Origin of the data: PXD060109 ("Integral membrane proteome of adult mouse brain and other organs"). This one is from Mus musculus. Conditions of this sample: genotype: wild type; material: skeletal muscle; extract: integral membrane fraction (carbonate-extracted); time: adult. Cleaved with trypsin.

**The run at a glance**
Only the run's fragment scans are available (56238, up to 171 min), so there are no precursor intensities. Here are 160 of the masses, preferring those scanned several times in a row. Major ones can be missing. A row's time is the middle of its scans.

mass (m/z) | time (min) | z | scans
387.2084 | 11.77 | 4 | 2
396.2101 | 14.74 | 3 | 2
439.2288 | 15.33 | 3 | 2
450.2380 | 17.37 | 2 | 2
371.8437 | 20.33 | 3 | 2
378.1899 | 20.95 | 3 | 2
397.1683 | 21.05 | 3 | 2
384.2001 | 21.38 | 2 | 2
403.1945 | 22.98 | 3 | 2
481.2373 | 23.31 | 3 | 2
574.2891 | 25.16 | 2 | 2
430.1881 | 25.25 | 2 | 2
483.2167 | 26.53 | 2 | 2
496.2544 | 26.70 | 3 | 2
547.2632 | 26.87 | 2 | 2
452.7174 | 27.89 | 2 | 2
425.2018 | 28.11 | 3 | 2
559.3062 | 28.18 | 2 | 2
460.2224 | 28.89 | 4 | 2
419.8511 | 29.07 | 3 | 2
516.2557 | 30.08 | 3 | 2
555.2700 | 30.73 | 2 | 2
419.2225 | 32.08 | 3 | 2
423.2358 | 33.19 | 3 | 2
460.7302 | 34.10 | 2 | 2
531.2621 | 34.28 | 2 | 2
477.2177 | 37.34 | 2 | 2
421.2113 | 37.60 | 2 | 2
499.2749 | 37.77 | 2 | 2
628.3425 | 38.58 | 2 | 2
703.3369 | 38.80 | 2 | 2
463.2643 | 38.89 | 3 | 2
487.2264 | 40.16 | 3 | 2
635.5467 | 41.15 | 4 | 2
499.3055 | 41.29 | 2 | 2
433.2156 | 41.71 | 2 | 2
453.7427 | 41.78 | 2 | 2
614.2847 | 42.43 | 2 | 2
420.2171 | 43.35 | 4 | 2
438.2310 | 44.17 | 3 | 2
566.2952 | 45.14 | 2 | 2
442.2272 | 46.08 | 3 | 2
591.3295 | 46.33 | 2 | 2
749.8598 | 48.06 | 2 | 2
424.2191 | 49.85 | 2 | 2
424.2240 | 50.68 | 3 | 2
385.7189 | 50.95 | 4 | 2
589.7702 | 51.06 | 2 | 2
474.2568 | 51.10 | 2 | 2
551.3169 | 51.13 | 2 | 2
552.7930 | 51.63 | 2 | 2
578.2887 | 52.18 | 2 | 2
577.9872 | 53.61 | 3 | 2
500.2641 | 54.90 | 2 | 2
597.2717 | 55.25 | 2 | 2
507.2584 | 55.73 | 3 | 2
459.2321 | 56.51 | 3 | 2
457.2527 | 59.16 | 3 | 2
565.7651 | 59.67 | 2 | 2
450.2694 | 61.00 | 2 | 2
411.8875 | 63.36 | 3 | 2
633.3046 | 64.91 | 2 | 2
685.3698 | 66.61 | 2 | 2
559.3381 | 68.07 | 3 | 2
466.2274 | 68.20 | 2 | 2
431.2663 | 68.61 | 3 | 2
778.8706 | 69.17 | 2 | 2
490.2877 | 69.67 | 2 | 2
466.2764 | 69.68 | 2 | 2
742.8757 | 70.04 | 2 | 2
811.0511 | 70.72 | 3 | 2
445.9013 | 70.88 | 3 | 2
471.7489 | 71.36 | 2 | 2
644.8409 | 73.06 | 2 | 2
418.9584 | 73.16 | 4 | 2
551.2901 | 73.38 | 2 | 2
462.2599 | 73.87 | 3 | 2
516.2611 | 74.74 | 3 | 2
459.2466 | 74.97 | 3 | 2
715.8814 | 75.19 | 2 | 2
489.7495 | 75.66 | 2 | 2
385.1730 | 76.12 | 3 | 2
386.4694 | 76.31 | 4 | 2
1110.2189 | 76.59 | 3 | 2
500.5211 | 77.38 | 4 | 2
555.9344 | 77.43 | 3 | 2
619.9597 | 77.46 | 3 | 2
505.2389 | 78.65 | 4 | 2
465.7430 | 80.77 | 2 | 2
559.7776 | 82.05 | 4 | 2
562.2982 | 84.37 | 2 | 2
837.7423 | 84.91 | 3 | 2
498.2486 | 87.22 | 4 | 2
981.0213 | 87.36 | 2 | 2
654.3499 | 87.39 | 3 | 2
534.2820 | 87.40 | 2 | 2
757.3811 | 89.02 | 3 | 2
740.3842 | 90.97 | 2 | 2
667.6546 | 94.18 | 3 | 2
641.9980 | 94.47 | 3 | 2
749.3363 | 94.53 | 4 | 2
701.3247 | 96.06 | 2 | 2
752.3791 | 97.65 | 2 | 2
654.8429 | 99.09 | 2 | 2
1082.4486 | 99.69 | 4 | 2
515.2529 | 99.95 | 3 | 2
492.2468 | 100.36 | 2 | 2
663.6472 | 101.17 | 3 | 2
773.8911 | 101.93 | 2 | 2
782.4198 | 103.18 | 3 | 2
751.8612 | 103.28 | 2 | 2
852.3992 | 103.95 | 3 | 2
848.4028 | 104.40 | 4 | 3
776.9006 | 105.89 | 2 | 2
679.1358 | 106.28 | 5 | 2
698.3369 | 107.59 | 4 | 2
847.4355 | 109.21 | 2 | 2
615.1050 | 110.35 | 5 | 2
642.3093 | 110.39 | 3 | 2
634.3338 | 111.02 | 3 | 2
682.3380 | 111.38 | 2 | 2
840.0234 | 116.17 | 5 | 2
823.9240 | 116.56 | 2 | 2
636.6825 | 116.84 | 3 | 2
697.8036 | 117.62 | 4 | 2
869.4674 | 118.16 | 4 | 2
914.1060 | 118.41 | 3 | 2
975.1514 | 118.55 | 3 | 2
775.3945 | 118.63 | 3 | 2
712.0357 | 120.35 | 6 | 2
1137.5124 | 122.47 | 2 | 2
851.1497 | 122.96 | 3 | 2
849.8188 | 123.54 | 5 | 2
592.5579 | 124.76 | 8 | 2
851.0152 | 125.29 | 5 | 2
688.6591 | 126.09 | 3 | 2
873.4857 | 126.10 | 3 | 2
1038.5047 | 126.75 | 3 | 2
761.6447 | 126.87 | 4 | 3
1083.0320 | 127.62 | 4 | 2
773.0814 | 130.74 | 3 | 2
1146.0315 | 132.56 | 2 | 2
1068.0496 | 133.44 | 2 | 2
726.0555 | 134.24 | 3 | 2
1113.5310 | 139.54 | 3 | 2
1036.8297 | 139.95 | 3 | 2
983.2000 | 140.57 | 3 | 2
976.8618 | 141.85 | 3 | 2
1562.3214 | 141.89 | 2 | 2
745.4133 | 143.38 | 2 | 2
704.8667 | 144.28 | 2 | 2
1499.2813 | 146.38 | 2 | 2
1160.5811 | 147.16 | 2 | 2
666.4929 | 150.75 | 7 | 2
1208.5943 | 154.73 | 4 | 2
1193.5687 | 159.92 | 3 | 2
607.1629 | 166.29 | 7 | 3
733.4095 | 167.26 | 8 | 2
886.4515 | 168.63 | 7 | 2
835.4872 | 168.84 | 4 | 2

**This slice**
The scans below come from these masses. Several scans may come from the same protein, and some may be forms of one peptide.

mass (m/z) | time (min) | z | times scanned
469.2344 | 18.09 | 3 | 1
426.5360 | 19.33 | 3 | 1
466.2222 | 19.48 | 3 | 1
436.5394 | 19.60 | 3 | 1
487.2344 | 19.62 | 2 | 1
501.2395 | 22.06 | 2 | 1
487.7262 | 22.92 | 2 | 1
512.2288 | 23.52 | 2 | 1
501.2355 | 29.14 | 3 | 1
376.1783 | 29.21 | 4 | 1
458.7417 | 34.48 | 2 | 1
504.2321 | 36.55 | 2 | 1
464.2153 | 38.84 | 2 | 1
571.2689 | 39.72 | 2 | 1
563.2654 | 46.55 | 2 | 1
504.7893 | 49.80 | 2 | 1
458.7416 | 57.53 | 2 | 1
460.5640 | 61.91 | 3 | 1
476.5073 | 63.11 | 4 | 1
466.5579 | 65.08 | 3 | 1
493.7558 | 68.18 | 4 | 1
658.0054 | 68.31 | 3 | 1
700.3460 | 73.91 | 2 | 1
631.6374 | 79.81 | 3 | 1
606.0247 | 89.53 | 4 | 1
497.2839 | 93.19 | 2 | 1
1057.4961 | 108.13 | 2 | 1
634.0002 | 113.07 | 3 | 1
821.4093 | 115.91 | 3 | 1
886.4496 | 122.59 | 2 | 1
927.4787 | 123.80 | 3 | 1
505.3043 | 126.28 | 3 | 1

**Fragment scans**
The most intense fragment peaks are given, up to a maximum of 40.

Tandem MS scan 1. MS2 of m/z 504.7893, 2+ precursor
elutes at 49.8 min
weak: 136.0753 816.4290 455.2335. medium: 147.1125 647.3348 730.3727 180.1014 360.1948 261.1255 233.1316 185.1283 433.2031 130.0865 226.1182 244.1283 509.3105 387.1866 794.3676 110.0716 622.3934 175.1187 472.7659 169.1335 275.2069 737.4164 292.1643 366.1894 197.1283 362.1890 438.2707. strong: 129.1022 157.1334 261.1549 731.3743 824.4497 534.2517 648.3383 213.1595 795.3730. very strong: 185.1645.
Best match: ALSDIAYKK
Certainty: 99%
Source protein: Nebulin (Neb, A0A571BF58)
Fragment annotation:
129.1022 y1-H2O
130.0865 y1-NH3
136.0753 immonium Y
147.1125 y1
157.1334 a2
185.1283 b2
275.2069 y2
387.1866 b4
438.2707 y3
509.3105 y4
622.3934 y5
737.4164 y6
824.4497 y7

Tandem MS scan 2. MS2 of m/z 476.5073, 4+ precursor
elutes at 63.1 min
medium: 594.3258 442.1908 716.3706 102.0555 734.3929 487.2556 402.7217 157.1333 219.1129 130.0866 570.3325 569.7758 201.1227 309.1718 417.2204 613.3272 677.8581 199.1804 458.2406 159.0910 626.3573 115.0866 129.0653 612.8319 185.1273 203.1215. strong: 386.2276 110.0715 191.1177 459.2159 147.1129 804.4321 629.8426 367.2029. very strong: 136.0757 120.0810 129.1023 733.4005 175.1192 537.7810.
Best match: AKGQPYAITSDTPELRR
Certainty: 90%
Source protein: Nebulin (Neb, A0A571BF58)
Fragment annotation:
102.0555 immonium E
120.0810 b3-H2O 2+
136.0757 immonium Y
157.1333 internal AI-CO
175.1192 y1
185.1273 internal AI
386.2276 y6 2+
487.2556 y8 2+
537.7810 y9 2+
594.3258 y10 2+
629.8426 y11 2+
716.3706 b7

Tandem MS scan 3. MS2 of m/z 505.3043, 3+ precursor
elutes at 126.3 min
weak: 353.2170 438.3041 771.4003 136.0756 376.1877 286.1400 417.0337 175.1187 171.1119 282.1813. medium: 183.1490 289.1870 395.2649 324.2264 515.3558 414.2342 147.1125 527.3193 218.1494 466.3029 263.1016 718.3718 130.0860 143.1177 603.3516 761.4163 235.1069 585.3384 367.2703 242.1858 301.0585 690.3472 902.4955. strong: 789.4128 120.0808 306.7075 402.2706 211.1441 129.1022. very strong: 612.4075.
Best match: FDIKVDAIPLLAAK
Certainty: 99%
Source protein: Nebulin (Neb, A0A571BF58)
Fragment annotation:
120.0808 immonium F
129.1022 y1-H2O
130.0860 y1-NH3
147.1125 y1
183.1490 internal IP-CO
211.1441 internal IP
218.1494 y2
235.1069 a2
242.1858 internal IK
263.1016 b2
282.1813 internal AIP
286.1400 internal VDA
289.1870 y3
306.7075 y6 2+
324.2264 internal IPL
376.1877 b3
395.2649 internal AIPL
402.2706 y4
414.2342 internal KVDA
466.3029 internal PLLAA
515.3558 y5
585.3384 b5-H2O
603.3516 b5
612.4075 y6
718.3718 b6
761.4163 a7
771.4003 b7-H2O
789.4128 b7
902.4955 b8

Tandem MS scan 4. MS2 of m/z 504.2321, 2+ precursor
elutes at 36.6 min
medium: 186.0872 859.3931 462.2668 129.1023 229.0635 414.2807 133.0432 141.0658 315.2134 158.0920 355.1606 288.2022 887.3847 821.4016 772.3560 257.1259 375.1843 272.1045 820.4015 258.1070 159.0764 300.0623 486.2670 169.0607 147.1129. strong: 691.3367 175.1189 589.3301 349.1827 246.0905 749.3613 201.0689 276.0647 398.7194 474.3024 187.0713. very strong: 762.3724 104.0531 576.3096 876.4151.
Best match: MNADNLSSR
Certainty: 99%
Source protein: Nebulin (Neb, A0A571BF58)
Fragment annotation:
104.0531 immonium M
158.0920 y1-NH3
159.0764 internal AD-CO
175.1189 y1
186.0872 internal NA
187.0713 internal AD
229.0635 b2-NH3
246.0905 b2
349.1827 y3
462.2668 y4
576.3096 y5
691.3367 y6
762.3724 y7
859.3931 y8-NH3
876.4151 y8

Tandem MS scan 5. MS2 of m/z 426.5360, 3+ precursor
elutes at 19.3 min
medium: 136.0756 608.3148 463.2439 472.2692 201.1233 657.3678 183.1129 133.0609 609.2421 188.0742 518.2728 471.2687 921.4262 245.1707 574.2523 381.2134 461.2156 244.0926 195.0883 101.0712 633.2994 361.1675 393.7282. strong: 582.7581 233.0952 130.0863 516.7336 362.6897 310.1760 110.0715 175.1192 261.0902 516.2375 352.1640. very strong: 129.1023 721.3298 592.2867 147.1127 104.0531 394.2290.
Best match: LDQC[Carbamidomethyl]KDHAYK
Certainty: 99%
Source protein: Nebulin (Neb, A0A571BF58)
Fragment annotation:
101.0712 immonium Q
110.0715 immonium H
129.1023 y1-H2O
130.0863 y1-NH3
136.0756 immonium Y
147.1127 y1
201.1233 a2
310.1760 y2
381.2134 y3
461.2156 y7 2+
516.2375 y8-H2O 2+
516.7336 y8-NH3 2+
518.2728 y4
582.7581 y9 2+
633.2994 y5
921.4262 y7

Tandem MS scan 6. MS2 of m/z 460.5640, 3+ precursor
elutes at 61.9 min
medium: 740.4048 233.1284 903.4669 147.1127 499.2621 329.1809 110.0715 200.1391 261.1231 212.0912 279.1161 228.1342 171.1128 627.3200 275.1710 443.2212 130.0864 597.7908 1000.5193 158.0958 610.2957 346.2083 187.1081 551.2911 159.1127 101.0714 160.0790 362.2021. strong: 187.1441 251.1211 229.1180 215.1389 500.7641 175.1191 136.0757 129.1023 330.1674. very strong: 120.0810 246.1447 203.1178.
Best match: FMTPYIQHSQK
Certainty: 99%
Source protein: Nebulin (Neb, A0A571BF58)
Fragment annotation:
101.0714 immonium Q
110.0715 immonium H
120.0810 immonium F
129.1023 y1-H2O
130.0864 y1-NH3
136.0757 immonium Y
147.1127 y1
233.1284 internal PY-CO
251.1211 a2
261.1231 internal PY
275.1710 y2
279.1161 b2
362.2021 y3
499.2621 y4
500.7641 y8 2+
551.2911 y9 2+
610.2957 y5-NH3
627.3200 y5
740.4048 y6
903.4669 y7
1000.5193 y8

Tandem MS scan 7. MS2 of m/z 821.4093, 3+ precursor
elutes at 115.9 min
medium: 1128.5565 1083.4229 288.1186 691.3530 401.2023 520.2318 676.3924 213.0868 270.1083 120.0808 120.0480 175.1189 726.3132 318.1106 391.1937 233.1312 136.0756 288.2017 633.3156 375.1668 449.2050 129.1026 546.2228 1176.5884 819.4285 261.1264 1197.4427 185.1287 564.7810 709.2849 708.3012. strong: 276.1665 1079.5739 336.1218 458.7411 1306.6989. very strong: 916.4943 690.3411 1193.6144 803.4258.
Best match: GLTEQQTQFTSLPDPPEVEFAK
Certainty: 60%
Source protein: Nebulin (Neb, A0A571BF58), if the peptide is right
Fragment annotation:
120.0808 immonium F
129.1026 y1-H2O
401.2023 b4
458.7411 y8 2+
564.7810 y10 2+
819.4285 y7
1128.5565 y10

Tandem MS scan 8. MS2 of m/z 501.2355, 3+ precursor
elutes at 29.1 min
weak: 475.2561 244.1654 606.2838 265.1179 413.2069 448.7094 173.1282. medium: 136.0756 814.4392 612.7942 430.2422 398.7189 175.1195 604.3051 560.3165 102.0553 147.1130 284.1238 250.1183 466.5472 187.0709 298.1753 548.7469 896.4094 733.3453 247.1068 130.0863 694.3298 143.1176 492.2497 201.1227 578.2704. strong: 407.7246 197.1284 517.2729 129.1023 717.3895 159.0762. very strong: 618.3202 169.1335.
Best match: NYKAEYEEDRGK
Certainty: 99%
Source protein: Nebulin (Neb, A0A571BF58)
Fragment annotation:
102.0553 immonium E
129.1023 y1-H2O
130.0863 y1-NH3
136.0756 immonium Y
147.1130 y1
250.1183 a2
448.7094 y7 2+
475.2561 y4
548.7469 y9 2+
604.3051 y5
606.2838 b5
612.7942 y10 2+
694.3298 y11 2+
733.3453 y6
896.4094 y7
Probable second peptide in the scan: DAPVTSGPTR/2 at m/z 500.76, with y1 175.1195, b2 187.0709, b3 284.1238, y4 430.2422, y5 517.2729, y6 618.3202, y7 717.3895, y8 814.4392

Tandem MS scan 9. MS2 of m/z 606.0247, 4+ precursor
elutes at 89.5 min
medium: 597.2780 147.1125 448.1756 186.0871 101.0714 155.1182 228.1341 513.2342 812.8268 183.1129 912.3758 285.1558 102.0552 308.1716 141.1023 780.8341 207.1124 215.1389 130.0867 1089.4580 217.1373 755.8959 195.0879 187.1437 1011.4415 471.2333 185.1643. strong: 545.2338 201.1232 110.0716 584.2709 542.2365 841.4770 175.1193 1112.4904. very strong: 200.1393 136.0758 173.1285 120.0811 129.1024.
Best match: NILGHYVGSFEDPYHTHC[Carbamidomethyl]M[Oxidation]K
Certainty: 60%
Source protein: Nebulin (Neb, A0A571BF58), if the peptide is right
Fragment annotation:
102.0552 immonium E
110.0716 immonium H
120.0811 immonium F
129.1024 y1-H2O
130.0867 y1-NH3
136.0758 immonium Y
147.1125 y1
200.1393 a2
228.1341 b2
308.1716 internal LGH
471.2333 internal LGHY
513.2342 y8-CH4SO 2+
545.2338 y8 2+
780.8341 y13-CH4SO 2+
812.8268 y13 2+
1089.4580 y8

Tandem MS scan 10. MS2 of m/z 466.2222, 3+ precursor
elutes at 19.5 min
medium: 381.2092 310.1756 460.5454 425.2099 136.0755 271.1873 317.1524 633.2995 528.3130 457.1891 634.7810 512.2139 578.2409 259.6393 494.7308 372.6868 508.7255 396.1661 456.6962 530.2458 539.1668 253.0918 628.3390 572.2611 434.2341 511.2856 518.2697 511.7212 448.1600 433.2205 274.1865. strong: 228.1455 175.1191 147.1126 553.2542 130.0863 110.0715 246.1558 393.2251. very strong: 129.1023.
Compared with scan 5, the neutral mass is about 119.06 Da heavier. Recurring here: that scan's y1, y2, y3, y4 and y5.
Best match: KLDQC[Trioxidation]KDHAYK
Certainty: 85%
Source protein: Nebulin (Neb, A0A571BF58)
Fragment annotation:
110.0715 immonium H
129.1023 y1-H2O
130.0863 y1-NH3
136.0755 immonium Y
147.1126 y1
253.0918 internal DH
259.6393 y4 2+
310.1756 y2
317.1524 y5 2+
372.6868 y6-NH3 2+
381.2092 y3
456.6962 y7 2+
460.5454 precursor-NH3 3+
508.7255 b8 2+
511.7212 y8-H2O 2+
512.2139 y8-NH3 2+
518.2697 y4
578.2409 y9 2+
633.2995 y5
634.7810 y10 2+

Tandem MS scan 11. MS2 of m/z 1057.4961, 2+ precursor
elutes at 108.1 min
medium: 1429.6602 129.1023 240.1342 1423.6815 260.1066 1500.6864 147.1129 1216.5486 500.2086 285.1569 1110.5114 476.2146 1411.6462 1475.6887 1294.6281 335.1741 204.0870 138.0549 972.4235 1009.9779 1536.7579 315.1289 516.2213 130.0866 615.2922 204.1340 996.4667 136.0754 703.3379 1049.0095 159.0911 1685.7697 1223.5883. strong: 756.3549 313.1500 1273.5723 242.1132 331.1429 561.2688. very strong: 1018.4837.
Best match: [Formyl]-VNAYNLSDNVYKQDWEK
Certainty: 40%
Source protein: Nebulin (Neb, A0A571BF58), if the peptide is right
Fragment annotation:
129.1023 y1-H2O
130.0866 y1-NH3
136.0754 immonium Y
147.1129 y1
159.0911 immonium W
242.1132 b2
285.1569 a3
313.1500 b3
476.2146 b4
703.3379 b6
996.4667 y7
1411.6462 y11

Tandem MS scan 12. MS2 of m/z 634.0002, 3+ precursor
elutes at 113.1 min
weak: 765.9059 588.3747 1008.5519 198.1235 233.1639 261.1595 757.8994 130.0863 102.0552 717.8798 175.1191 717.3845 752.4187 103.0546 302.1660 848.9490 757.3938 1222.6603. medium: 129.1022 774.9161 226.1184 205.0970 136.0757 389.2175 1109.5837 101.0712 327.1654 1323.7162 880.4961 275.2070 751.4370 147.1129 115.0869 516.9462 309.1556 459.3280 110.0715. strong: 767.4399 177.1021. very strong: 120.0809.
Best match: GFFPQTITQEYEAIKK
Certainty: 99%
Source protein: Nebulin (Neb, A0A571BF58)
Fragment annotation:
101.0712 immonium Q
102.0552 immonium E
120.0809 immonium F
129.1022 y1-H2O
130.0863 y1-NH3
136.0757 immonium Y
147.1129 y1
177.1021 a2
198.1235 internal PQ-CO
205.0970 b2
226.1184 internal PQ
275.2070 y2
309.1556 internal PQT-H2O
327.1654 internal PQT
459.3280 y4
516.9462 y13 3+
588.3747 y5
717.3845 y12-H2O 2+
717.8798 y12-NH3 2+
751.4370 y6
765.9059 y13-H2O 2+
774.9161 y13 2+
1109.5837 y9
1222.6603 y10
1323.7162 y11

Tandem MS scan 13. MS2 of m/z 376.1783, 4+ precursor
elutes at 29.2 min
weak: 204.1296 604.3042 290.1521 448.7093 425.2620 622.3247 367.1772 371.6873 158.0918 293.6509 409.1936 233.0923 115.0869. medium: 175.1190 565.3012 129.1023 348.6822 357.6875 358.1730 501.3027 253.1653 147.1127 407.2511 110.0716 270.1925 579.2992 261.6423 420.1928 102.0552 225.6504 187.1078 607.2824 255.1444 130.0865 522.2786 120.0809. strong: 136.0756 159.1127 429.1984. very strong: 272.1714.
The same neutral mass as scan 8, in a different charge state and at about the same time. Shared peaks include scan 8's y1, y5 and y7 2+.
Best match: NYKAEYEEDRGK
Certainty: 90%
Source protein: Nebulin (Neb, A0A571BF58)
Fragment annotation:
102.0552 immonium E
129.1023 y1-H2O
130.0865 y1-NH3
136.0756 immonium Y
147.1127 y1
187.1078 y2-NH3
293.6509 y5-H2O 2+
358.1730 y6-H2O 2+
367.1772 y6 2+
448.7093 y7 2+
604.3042 y5

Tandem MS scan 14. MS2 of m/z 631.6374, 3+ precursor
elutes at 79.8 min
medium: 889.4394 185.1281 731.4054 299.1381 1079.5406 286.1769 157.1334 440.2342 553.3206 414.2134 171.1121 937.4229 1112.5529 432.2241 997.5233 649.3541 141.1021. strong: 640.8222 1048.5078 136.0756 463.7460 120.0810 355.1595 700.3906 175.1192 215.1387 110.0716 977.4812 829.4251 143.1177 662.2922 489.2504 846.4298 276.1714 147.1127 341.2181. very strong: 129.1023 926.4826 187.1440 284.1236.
Best match: FKC[Trioxidation]SVPADAPEFIQHR
Certainty: 85%
Source protein: Nebulin (Neb, A0A571BF58)
Fragment annotation:
110.0716 immonium H
120.0810 immonium F
175.1192 y1
276.1714 b2
284.1236 internal PAD
355.1595 internal PADA
440.2342 y3
463.7460 y7 2+
553.3206 y4
640.8222 y11 2+
700.3906 y5
829.4251 y6
926.4826 y7
997.5233 y8
1112.5529 y9

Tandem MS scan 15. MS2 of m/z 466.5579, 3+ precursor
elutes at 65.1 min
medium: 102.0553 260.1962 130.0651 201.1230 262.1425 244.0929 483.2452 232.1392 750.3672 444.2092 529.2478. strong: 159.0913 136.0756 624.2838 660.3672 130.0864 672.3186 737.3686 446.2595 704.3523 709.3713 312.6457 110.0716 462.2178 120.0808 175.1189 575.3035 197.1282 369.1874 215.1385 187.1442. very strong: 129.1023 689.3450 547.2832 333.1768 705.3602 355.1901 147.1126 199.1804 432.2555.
Best match: KLYTEDWEADK
Certainty: 99%
Source protein: Nebulin (Neb, A0A571BF58)
Fragment annotation:
102.0553 immonium E
129.1023 y1-H2O
130.0864 y1-NH3
136.0756 immonium Y
147.1126 y1
159.0913 immonium W
262.1425 y2
333.1768 y3
444.2092 y4-H2O
462.2178 y4
750.3672 b6

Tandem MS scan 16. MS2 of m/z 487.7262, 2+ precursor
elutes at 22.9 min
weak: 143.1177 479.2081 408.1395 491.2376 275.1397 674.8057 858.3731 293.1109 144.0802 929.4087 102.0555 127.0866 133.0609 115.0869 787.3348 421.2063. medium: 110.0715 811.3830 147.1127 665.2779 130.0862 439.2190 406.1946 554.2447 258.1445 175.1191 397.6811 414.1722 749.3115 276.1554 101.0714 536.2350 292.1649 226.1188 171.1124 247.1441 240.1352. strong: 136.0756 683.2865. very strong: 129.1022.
Best match: YKEDYEK
Certainty: 99%
Source protein: Nebulin (Neb, A0A571BF58)
Fragment annotation:
102.0555 immonium E
129.1022 y1-H2O
130.0862 y1-NH3
136.0756 immonium Y
147.1127 y1
258.1445 y2-H2O
275.1397 b2-NH3
276.1554 y2
292.1649 b2
293.1109 internal YE
397.6811 y6-NH3 2+
406.1946 y6 2+
408.1395 internal EDY
421.2063 b3
439.2190 y3
479.2081 precursor-NH3 2+
536.2350 b4
554.2447 y4
665.2779 y5-H2O
683.2865 y5
811.3830 y6

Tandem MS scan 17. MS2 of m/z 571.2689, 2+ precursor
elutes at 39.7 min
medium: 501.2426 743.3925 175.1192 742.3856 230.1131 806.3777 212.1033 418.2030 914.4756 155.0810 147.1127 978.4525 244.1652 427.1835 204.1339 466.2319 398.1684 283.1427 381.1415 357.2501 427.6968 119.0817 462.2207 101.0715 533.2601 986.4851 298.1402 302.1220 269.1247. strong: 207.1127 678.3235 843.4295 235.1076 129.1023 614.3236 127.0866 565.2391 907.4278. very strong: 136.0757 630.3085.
Best match: YATQLM[Oxidation]NER
Certainty: 99%
Source protein: a variant or close relative of Nebulin (Neb, A0A571BF58)
Fragment annotation:
101.0715 immonium Q
136.0757 immonium Y
175.1192 y1
207.1127 a2
212.1033 internal TQ-H2O
230.1131 internal TQ
235.1076 b2
418.2030 y3
501.2426 y4-CH4SO
565.2391 y4
614.3236 y5-CH4SO
678.3235 y5
742.3856 y6-CH4SO
806.3777 y6
843.4295 y7-CH4SO
907.4278 y7

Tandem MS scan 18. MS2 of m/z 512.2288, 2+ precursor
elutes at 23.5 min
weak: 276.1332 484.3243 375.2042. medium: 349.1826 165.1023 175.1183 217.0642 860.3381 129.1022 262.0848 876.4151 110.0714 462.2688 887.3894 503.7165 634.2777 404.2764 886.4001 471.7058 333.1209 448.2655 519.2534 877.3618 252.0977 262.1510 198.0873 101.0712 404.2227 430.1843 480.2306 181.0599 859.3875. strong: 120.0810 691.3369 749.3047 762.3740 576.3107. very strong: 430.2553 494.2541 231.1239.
Against scan 4, the neutral mass is about 15.99 Da heavier. Recurring here: that scan's y1, y3, y4, y5, y6, y7 and y8. Shifted by that mass: scan 4's b2 to 262.0848.
Best match: M[Oxidation]NADNLSSR
Certainty: 99%
Source protein: Nebulin (Neb, A0A571BF58)
Fragment annotation:
175.1183 y1
198.0873 b2-CH4SO
262.0848 b2
262.1510 y2
333.1209 b3
349.1826 y3
462.2688 y4
480.2306 precursor-CH4SO 2+
503.7165 precursor-NH3 2+
576.3107 y5
691.3369 y6
762.3740 y7
859.3875 y8-NH3
876.4151 y8
Probable second peptide in the scan: FQDDDQTR/2 at m/z 512.72, with b2 276.1332, y3 404.2227, y4 519.2534, y5 634.2777, y6 749.3047, y7 877.3618

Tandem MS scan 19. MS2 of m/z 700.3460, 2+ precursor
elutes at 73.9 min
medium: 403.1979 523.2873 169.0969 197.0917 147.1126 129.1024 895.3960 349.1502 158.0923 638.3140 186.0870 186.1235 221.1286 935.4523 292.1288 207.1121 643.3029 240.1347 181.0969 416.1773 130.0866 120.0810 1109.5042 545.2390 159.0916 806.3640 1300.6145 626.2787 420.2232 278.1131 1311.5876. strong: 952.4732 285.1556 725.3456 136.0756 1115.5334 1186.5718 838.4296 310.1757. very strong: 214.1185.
Best match: VNAYNLSDNVYK
Certainty: 99%
Source protein: Nebulin (Neb, A0A571BF58)
Fragment annotation:
129.1024 y1-H2O
130.0866 y1-NH3
136.0756 immonium Y
147.1126 y1
158.0923 internal NA-CO
186.0870 internal NA
186.1235 a2
197.0917 b2-NH3
214.1185 b2
278.1131 internal YN
285.1556 b3
310.1757 y2
349.1502 internal NAY
416.1773 internal SDNV
523.2873 y4
545.2390 b5-NH3
638.3140 y5
725.3456 y6
838.4296 y7
935.4523 y8-NH3
952.4732 y8
1115.5334 y9
1186.5718 y10
1300.6145 y11

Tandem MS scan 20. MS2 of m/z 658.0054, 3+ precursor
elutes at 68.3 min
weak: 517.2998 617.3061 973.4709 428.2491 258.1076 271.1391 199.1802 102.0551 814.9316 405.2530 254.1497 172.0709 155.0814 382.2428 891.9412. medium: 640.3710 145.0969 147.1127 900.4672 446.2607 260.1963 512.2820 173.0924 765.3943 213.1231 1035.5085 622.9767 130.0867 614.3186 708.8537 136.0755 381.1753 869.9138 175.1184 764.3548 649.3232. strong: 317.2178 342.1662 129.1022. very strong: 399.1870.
Best match: TAGNVLSDKLYKENYEK
Certainty: 90%
Source protein: Nebulin (Neb, A0A571BF58)
Fragment annotation:
102.0551 immonium E
129.1022 y1-H2O
130.0867 y1-NH3
136.0755 immonium Y
145.0969 a2
147.1127 y1
155.0814 b2-H2O
173.0924 b2
271.1391 internal GNV
405.2530 internal KLY
708.8537 y11 2+
765.3943 y12 2+
814.9316 y13 2+
891.9412 y15-NH3 2+
900.4672 y15 2+
973.4709 y7

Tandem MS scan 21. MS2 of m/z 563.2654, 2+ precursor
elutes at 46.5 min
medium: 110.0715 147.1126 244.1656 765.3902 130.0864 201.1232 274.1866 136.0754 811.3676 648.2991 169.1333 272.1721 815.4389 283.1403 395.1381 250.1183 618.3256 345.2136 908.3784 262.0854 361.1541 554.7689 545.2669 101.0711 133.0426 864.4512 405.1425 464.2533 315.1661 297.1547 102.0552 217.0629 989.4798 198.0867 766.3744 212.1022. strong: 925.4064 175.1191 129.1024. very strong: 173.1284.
Best match: SINYC[Propionamide]ETPK
Certainty: 75%
Source protein: Nebulin (Neb, A0A571BF58), if the peptide is right
Fragment annotation:
102.0552 immonium E
129.1024 y1-H2O
130.0864 y1-NH3
136.0754 immonium Y
147.1126 y1
173.1284 a2
201.1232 b2
244.1656 y2
297.1547 b3-H2O
315.1661 b3
345.2136 y3
405.1425 internal C[Propionamide]ET
648.2991 y5
811.3676 y6
908.3784 y7-NH3
925.4064 y7

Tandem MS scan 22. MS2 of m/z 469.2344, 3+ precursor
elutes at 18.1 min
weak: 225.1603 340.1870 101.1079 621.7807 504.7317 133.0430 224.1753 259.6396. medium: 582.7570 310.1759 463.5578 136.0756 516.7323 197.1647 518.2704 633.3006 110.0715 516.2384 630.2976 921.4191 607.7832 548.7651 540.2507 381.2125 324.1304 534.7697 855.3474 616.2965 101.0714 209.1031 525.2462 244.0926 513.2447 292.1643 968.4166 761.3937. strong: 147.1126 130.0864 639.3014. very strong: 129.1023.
Relative to scan 10, the neutral mass is about 9.04 Da heavier. Shared peaks include scan 10's y1, y2, y3, y4, y4 2+ and y5. Moved by the same mass, divided by the ion's charge: that scan's b8 2+ to 513.2447, y9 2+ to 582.7570, y10 2+ to 639.3014.
Best match: KLDQC[Carbamidomethyl]KDHAYK
Certainty: 99%
Source protein: Nebulin (Neb, A0A571BF58)
Fragment annotation:
101.0714 immonium Q
101.1079 a1
110.0715 immonium H
129.1023 y1-H2O
130.0864 y1-NH3
133.0430 immonium C(cam)
136.0756 immonium Y
147.1126 y1
209.1031 internal HA
224.1753 b2-H2O
225.1603 b2-NH3
244.0926 internal DQ
259.6396 y4 2+
292.1643 y2-H2O
310.1759 y2
324.1304 internal DHA
340.1870 b3-NH3
381.2125 y3
463.5578 precursor-NH3 3+
504.7317 b8-NH3 2+
513.2447 b8 2+
516.2384 y8-H2O 2+
516.7323 y8-NH3 2+
518.2704 y4
525.2462 y8 2+
540.2507 b9-NH3 2+
548.7651 b9 2+
582.7570 y9 2+
621.7807 b10-NH3 2+
630.2976 b10 2+
633.3006 y5
639.3014 y10 2+
761.3937 y6
921.4191 y7

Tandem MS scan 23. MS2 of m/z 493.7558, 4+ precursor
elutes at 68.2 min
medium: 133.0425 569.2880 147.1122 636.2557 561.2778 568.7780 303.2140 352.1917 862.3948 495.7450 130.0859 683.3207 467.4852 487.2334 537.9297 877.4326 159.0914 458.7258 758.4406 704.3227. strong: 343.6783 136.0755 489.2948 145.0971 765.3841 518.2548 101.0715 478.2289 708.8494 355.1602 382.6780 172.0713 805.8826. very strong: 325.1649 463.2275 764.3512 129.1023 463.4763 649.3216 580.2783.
The same neutral mass as scan 20, at another charge and at about the same time. The peaks in common include scan 20's y1, y11 2+ and y12 2+.
Best match: TAGNVLSDKLYKENYEK
Certainty: 90%
Source protein: Nebulin (Neb, A0A571BF58)
Fragment annotation:
129.1023 y1-H2O
130.0859 y1-NH3
136.0755 immonium Y
145.0971 a2
147.1122 y1
478.2289 y7-H2O 2+
487.2334 y7 2+
708.8494 y11 2+
765.3841 y12 2+

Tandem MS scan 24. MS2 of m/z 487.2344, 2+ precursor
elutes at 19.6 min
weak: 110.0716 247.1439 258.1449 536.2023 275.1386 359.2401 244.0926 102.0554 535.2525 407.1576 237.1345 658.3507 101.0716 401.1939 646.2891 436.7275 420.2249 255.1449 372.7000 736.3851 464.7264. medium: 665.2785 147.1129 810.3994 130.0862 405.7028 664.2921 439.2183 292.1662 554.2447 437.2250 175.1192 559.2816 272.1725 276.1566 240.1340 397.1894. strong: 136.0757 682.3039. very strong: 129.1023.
Best match: YKQDYEK
Certainty: 99%
Source protein: Nebulin (Neb, A0A571BF58)
Fragment annotation:
101.0716 immonium Q
102.0554 immonium E
129.1023 y1-H2O
130.0862 y1-NH3
136.0757 immonium Y
147.1129 y1
244.0926 internal QD
258.1449 y2-H2O
275.1386 b2-NH3
276.1566 y2
292.1662 b2
397.1894 y6-NH3 2+
405.7028 y6 2+
407.1576 internal QDY
420.2249 b3
439.2183 y3
535.2525 b4
536.2023 internal QDYE
554.2447 y4
664.2921 y5-H2O
665.2785 y5-NH3
682.3039 y5
810.3994 y6

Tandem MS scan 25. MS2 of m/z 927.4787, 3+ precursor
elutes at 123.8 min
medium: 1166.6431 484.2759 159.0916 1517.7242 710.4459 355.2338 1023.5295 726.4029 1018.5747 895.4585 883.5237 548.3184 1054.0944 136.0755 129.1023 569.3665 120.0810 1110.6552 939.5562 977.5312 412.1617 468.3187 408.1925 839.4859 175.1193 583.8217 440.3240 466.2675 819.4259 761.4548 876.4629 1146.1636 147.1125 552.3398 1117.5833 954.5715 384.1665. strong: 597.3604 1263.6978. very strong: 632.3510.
Best match: [Gln->pyro-Glu]-QNWEDTKDKYLLPPDAPELVQAVK
Certainty: 90%
Source protein: Nebulin (Neb, A0A571BF58)
Fragment annotation:
129.1023 y1-H2O
136.0755 immonium Y
147.1125 y1
159.0916 immonium W
384.1665 a3
412.1617 b3
583.8217 y11 2+
632.3510 y12 2+
883.5237 y8
954.5715 y9
1054.0944 y19-H2O 2+
1166.6431 y11
1263.6978 y12
1517.7242 b12

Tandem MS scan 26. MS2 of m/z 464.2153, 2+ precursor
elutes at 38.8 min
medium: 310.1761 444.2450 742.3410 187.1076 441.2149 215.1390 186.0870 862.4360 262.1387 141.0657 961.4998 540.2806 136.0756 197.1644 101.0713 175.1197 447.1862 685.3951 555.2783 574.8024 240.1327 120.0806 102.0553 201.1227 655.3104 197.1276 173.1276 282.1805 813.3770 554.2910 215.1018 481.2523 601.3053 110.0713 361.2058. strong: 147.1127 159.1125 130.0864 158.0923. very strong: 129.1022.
Best match: NASDVMYK
Certainty: 99%
Source protein: Nebulin (Neb, A0A571BF58)
Fragment annotation:
129.1022 y1-H2O
130.0864 y1-NH3
136.0756 immonium Y
147.1127 y1
158.0923 a2
186.0870 b2
310.1761 y2
441.2149 y3
540.2806 y4
655.3104 y5
742.3410 y6
813.3770 y7

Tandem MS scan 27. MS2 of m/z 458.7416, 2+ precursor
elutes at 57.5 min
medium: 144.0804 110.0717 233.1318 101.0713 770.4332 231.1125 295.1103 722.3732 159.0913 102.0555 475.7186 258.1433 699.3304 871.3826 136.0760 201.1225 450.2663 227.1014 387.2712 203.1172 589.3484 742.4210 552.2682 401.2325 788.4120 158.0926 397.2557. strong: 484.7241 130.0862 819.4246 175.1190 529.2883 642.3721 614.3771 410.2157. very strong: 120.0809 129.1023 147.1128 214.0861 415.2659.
Best match: PPEVEFAK
Certainty: 99%
Source protein: Nebulin (Neb, A0A571BF58)
Fragment annotation:
102.0555 immonium E
120.0809 immonium F
129.1023 y1-H2O
130.0862 y1-NH3
147.1128 y1
201.1225 y2-NH3
410.2157 y7 2+
552.2682 b5
699.3304 b6
722.3732 y6
819.4246 y7

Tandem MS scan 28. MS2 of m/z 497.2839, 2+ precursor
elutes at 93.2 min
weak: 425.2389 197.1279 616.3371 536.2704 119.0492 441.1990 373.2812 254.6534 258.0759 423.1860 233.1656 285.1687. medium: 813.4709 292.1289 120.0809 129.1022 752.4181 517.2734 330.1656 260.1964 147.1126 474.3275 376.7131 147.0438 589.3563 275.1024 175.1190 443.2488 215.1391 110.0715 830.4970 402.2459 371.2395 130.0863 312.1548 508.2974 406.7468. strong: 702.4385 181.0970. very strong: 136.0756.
Best match: YQLDTLLK
Certainty: 99%
Source protein: Nebulin (Neb, A0A571BF58)
Fragment annotation:
129.1022 y1-H2O
130.0863 y1-NH3
136.0756 immonium Y
147.1126 y1
197.1279 internal TL-H2O
215.1391 internal TL
260.1964 y2
275.1024 b2-NH3
292.1289 b2
312.1548 internal LDT-H2O
330.1656 internal LDT
373.2812 y3
406.7468 y7-H2O 2+
443.2488 internal LDTL
474.3275 y4
589.3563 y5
702.4385 y6
813.4709 y7-NH3
830.4970 y7

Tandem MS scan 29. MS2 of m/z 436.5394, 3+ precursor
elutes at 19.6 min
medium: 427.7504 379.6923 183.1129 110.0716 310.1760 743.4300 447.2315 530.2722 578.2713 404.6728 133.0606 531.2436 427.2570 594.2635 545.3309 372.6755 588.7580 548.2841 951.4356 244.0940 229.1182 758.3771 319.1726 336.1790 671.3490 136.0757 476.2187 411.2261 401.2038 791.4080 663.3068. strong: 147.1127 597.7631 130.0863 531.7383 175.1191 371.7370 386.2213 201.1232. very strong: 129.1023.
Best match: LDQC[Carbamidomethyl]KDHTYK
Certainty: 99%
Source protein: Nebulin (Neb, A0A571BF58)
Fragment annotation:
110.0716 immonium H
129.1023 y1-H2O
130.0863 y1-NH3
136.0757 immonium Y
147.1127 y1
201.1232 a2
229.1182 b2
244.0940 internal DQ
310.1760 y2
411.2261 y3
476.2187 y7 2+
530.2722 y4-H2O
531.2436 y8-H2O 2+
531.7383 y8-NH3 2+
548.2841 y4
588.7580 y9-H2O 2+
597.7631 y9 2+
663.3068 y5
791.4080 y6
951.4356 y7

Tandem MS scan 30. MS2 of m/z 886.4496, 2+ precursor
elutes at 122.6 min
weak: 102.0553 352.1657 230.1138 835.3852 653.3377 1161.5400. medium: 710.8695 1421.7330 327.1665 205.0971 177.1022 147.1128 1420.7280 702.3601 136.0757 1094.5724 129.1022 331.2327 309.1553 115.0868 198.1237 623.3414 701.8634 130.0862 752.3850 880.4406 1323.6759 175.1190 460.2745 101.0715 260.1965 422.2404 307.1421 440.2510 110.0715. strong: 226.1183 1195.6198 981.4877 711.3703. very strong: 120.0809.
Relative to scan 12, this peptide measures about 128.09 Da lighter. Shared peaks include that scan's b2 and y1. Shifted by that mass: scan 12's y4 to 331.2327 (y3 here), y5 to 460.2745 (y4 here), y6 to 623.3414 (y5 here), y9 to 981.4877 (y8 here), y10 to 1094.5724 (y9 here).
Best match: GFFPQTITQEYEAIK
Certainty: 99%
Source protein: Nebulin (Neb, A0A571BF58)
Fragment annotation:
101.0715 immonium Q
102.0553 immonium E
120.0809 immonium F
129.1022 y1-H2O
130.0862 y1-NH3
136.0757 immonium Y
147.1128 y1
177.1022 a2
198.1237 internal PQ-CO
205.0971 b2
226.1183 internal PQ
230.1138 internal QT
260.1965 y2
309.1553 internal PQT-H2O
327.1665 internal PQT
331.2327 y3
352.1657 b3
440.2510 internal PQTI
460.2745 y4
623.3414 y5
653.3377 y11-H2O 2+
701.8634 y12-H2O 2+
702.3601 y12-NH3 2+
710.8695 y12 2+
711.3703 y12 2+ M+1
752.3850 y6
880.4406 y7
981.4877 y8
1094.5724 y9
1195.6198 y10
1323.6759 y11
1420.7280 y12
1421.7330 y12 M+1

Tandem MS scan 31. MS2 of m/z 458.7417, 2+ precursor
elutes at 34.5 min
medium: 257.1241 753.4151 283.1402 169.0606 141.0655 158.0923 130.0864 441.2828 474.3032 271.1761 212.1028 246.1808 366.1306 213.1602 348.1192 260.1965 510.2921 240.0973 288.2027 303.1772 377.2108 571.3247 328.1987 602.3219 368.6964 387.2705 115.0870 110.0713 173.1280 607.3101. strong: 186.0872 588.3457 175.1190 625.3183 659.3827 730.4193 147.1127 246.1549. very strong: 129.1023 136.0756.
Best match: YKDSYLK
Certainty: 99%
Source protein: Nebulin (Neb, A0A571BF58)
Fragment annotation:
129.1023 y1-H2O
130.0864 y1-NH3
136.0756 immonium Y
147.1127 y1
260.1965 y2
348.1192 internal DSY-H2O
366.1306 internal DSY
368.6964 y6-NH3 2+
377.2108 y6 2+
510.2921 y4
607.3101 y5-H2O
625.3183 y5
753.4151 y6

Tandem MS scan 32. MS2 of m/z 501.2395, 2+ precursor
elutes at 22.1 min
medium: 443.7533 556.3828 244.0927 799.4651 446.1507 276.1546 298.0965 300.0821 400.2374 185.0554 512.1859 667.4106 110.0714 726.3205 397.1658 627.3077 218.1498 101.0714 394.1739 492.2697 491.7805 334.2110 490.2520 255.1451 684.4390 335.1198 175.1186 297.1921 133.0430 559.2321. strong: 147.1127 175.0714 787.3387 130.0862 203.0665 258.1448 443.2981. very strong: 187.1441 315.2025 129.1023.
Best match: TIC[Carbamidomethyl]HVDEK
Certainty: 99%
Source protein: Nebulin (Neb, A0A571BF58)
Fragment annotation:
110.0714 immonium H
129.1023 y1-H2O
130.0862 y1-NH3
133.0430 immonium C(cam)
147.1127 y1
187.1441 a2
258.1448 y2-H2O
276.1546 y2
394.1739 y6 2+
397.1658 internal C[Carbamidomethyl]HV
490.2520 y4
627.3077 y5
726.3205 b6
787.3387 y6

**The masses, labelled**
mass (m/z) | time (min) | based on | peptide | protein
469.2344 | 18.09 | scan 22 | KLDQC[Carbamidomethyl]KDHAYK | Neb
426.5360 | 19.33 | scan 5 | LDQC[Carbamidomethyl]KDHAYK | Neb
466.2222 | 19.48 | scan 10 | KLDQC[Trioxidation]KDHAYK | Neb
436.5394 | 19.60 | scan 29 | LDQC[Carbamidomethyl]KDHTYK | Neb
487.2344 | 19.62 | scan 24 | YKQDYEK | Neb
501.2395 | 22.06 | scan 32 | TIC[Carbamidomethyl]HVDEK | Neb
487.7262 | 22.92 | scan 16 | YKEDYEK | Neb
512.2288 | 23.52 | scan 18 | M[Oxidation]NADNLSSR | Neb
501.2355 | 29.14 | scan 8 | NYKAEYEEDRGK | Neb
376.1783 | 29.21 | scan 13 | NYKAEYEEDRGK | Neb
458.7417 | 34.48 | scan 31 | YKDSYLK | Neb
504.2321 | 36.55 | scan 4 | MNADNLSSR | Neb
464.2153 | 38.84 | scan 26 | NASDVMYK | Neb
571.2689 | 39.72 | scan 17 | YATQLM[Oxidation]NER | a variant or close relative of Neb
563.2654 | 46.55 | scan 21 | SINYC[Propionamide]ETPK (uncertain) | Neb, if the peptide is right
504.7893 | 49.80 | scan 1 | ALSDIAYKK | Neb
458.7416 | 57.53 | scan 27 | PPEVEFAK | Neb
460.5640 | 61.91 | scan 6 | FMTPYIQHSQK | Neb
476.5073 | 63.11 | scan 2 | AKGQPYAITSDTPELRR | Neb
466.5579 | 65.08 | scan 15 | KLYTEDWEADK | Neb
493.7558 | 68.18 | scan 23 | TAGNVLSDKLYKENYEK | Neb
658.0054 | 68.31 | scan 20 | TAGNVLSDKLYKENYEK | Neb
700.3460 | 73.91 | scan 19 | VNAYNLSDNVYK | Neb
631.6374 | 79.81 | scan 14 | FKC[Trioxidation]SVPADAPEFIQHR | Neb
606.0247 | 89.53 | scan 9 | NILGHYVGSFEDPYHTHC[Carbamidomethyl]M[Oxidation]K (uncertain) | Neb, if the peptide is right
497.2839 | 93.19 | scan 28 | YQLDTLLK | Neb
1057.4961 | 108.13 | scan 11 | [Formyl]-VNAYNLSDNVYKQDWEK (only a guess) | Neb, if the peptide is right
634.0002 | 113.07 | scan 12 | GFFPQTITQEYEAIKK | Neb
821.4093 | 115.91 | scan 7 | GLTEQQTQFTSLPDPPEVEFAK (uncertain) | Neb, if the peptide is right
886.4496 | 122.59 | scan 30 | GFFPQTITQEYEAIK | Neb
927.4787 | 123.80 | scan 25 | [Gln->pyro-Glu]-QNWEDTKDKYLLPPDAPELVQAVK | Neb
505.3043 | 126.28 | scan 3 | FDIKVDAIPLLAAK | Neb

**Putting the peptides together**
- Scans 1, 2, 3, 4, 5, 6, 8, 10, 12, 13, 14, 15, 16, 17, 18, 19, 20, 22, 23, 24, 25, 26, 27, 28, 29, 30, 31 and 32: 24 peptides of Nebulin (Neb, A0A571BF58) or of its close relatives. Scans 7, 9, 11 and 21 may belong here too.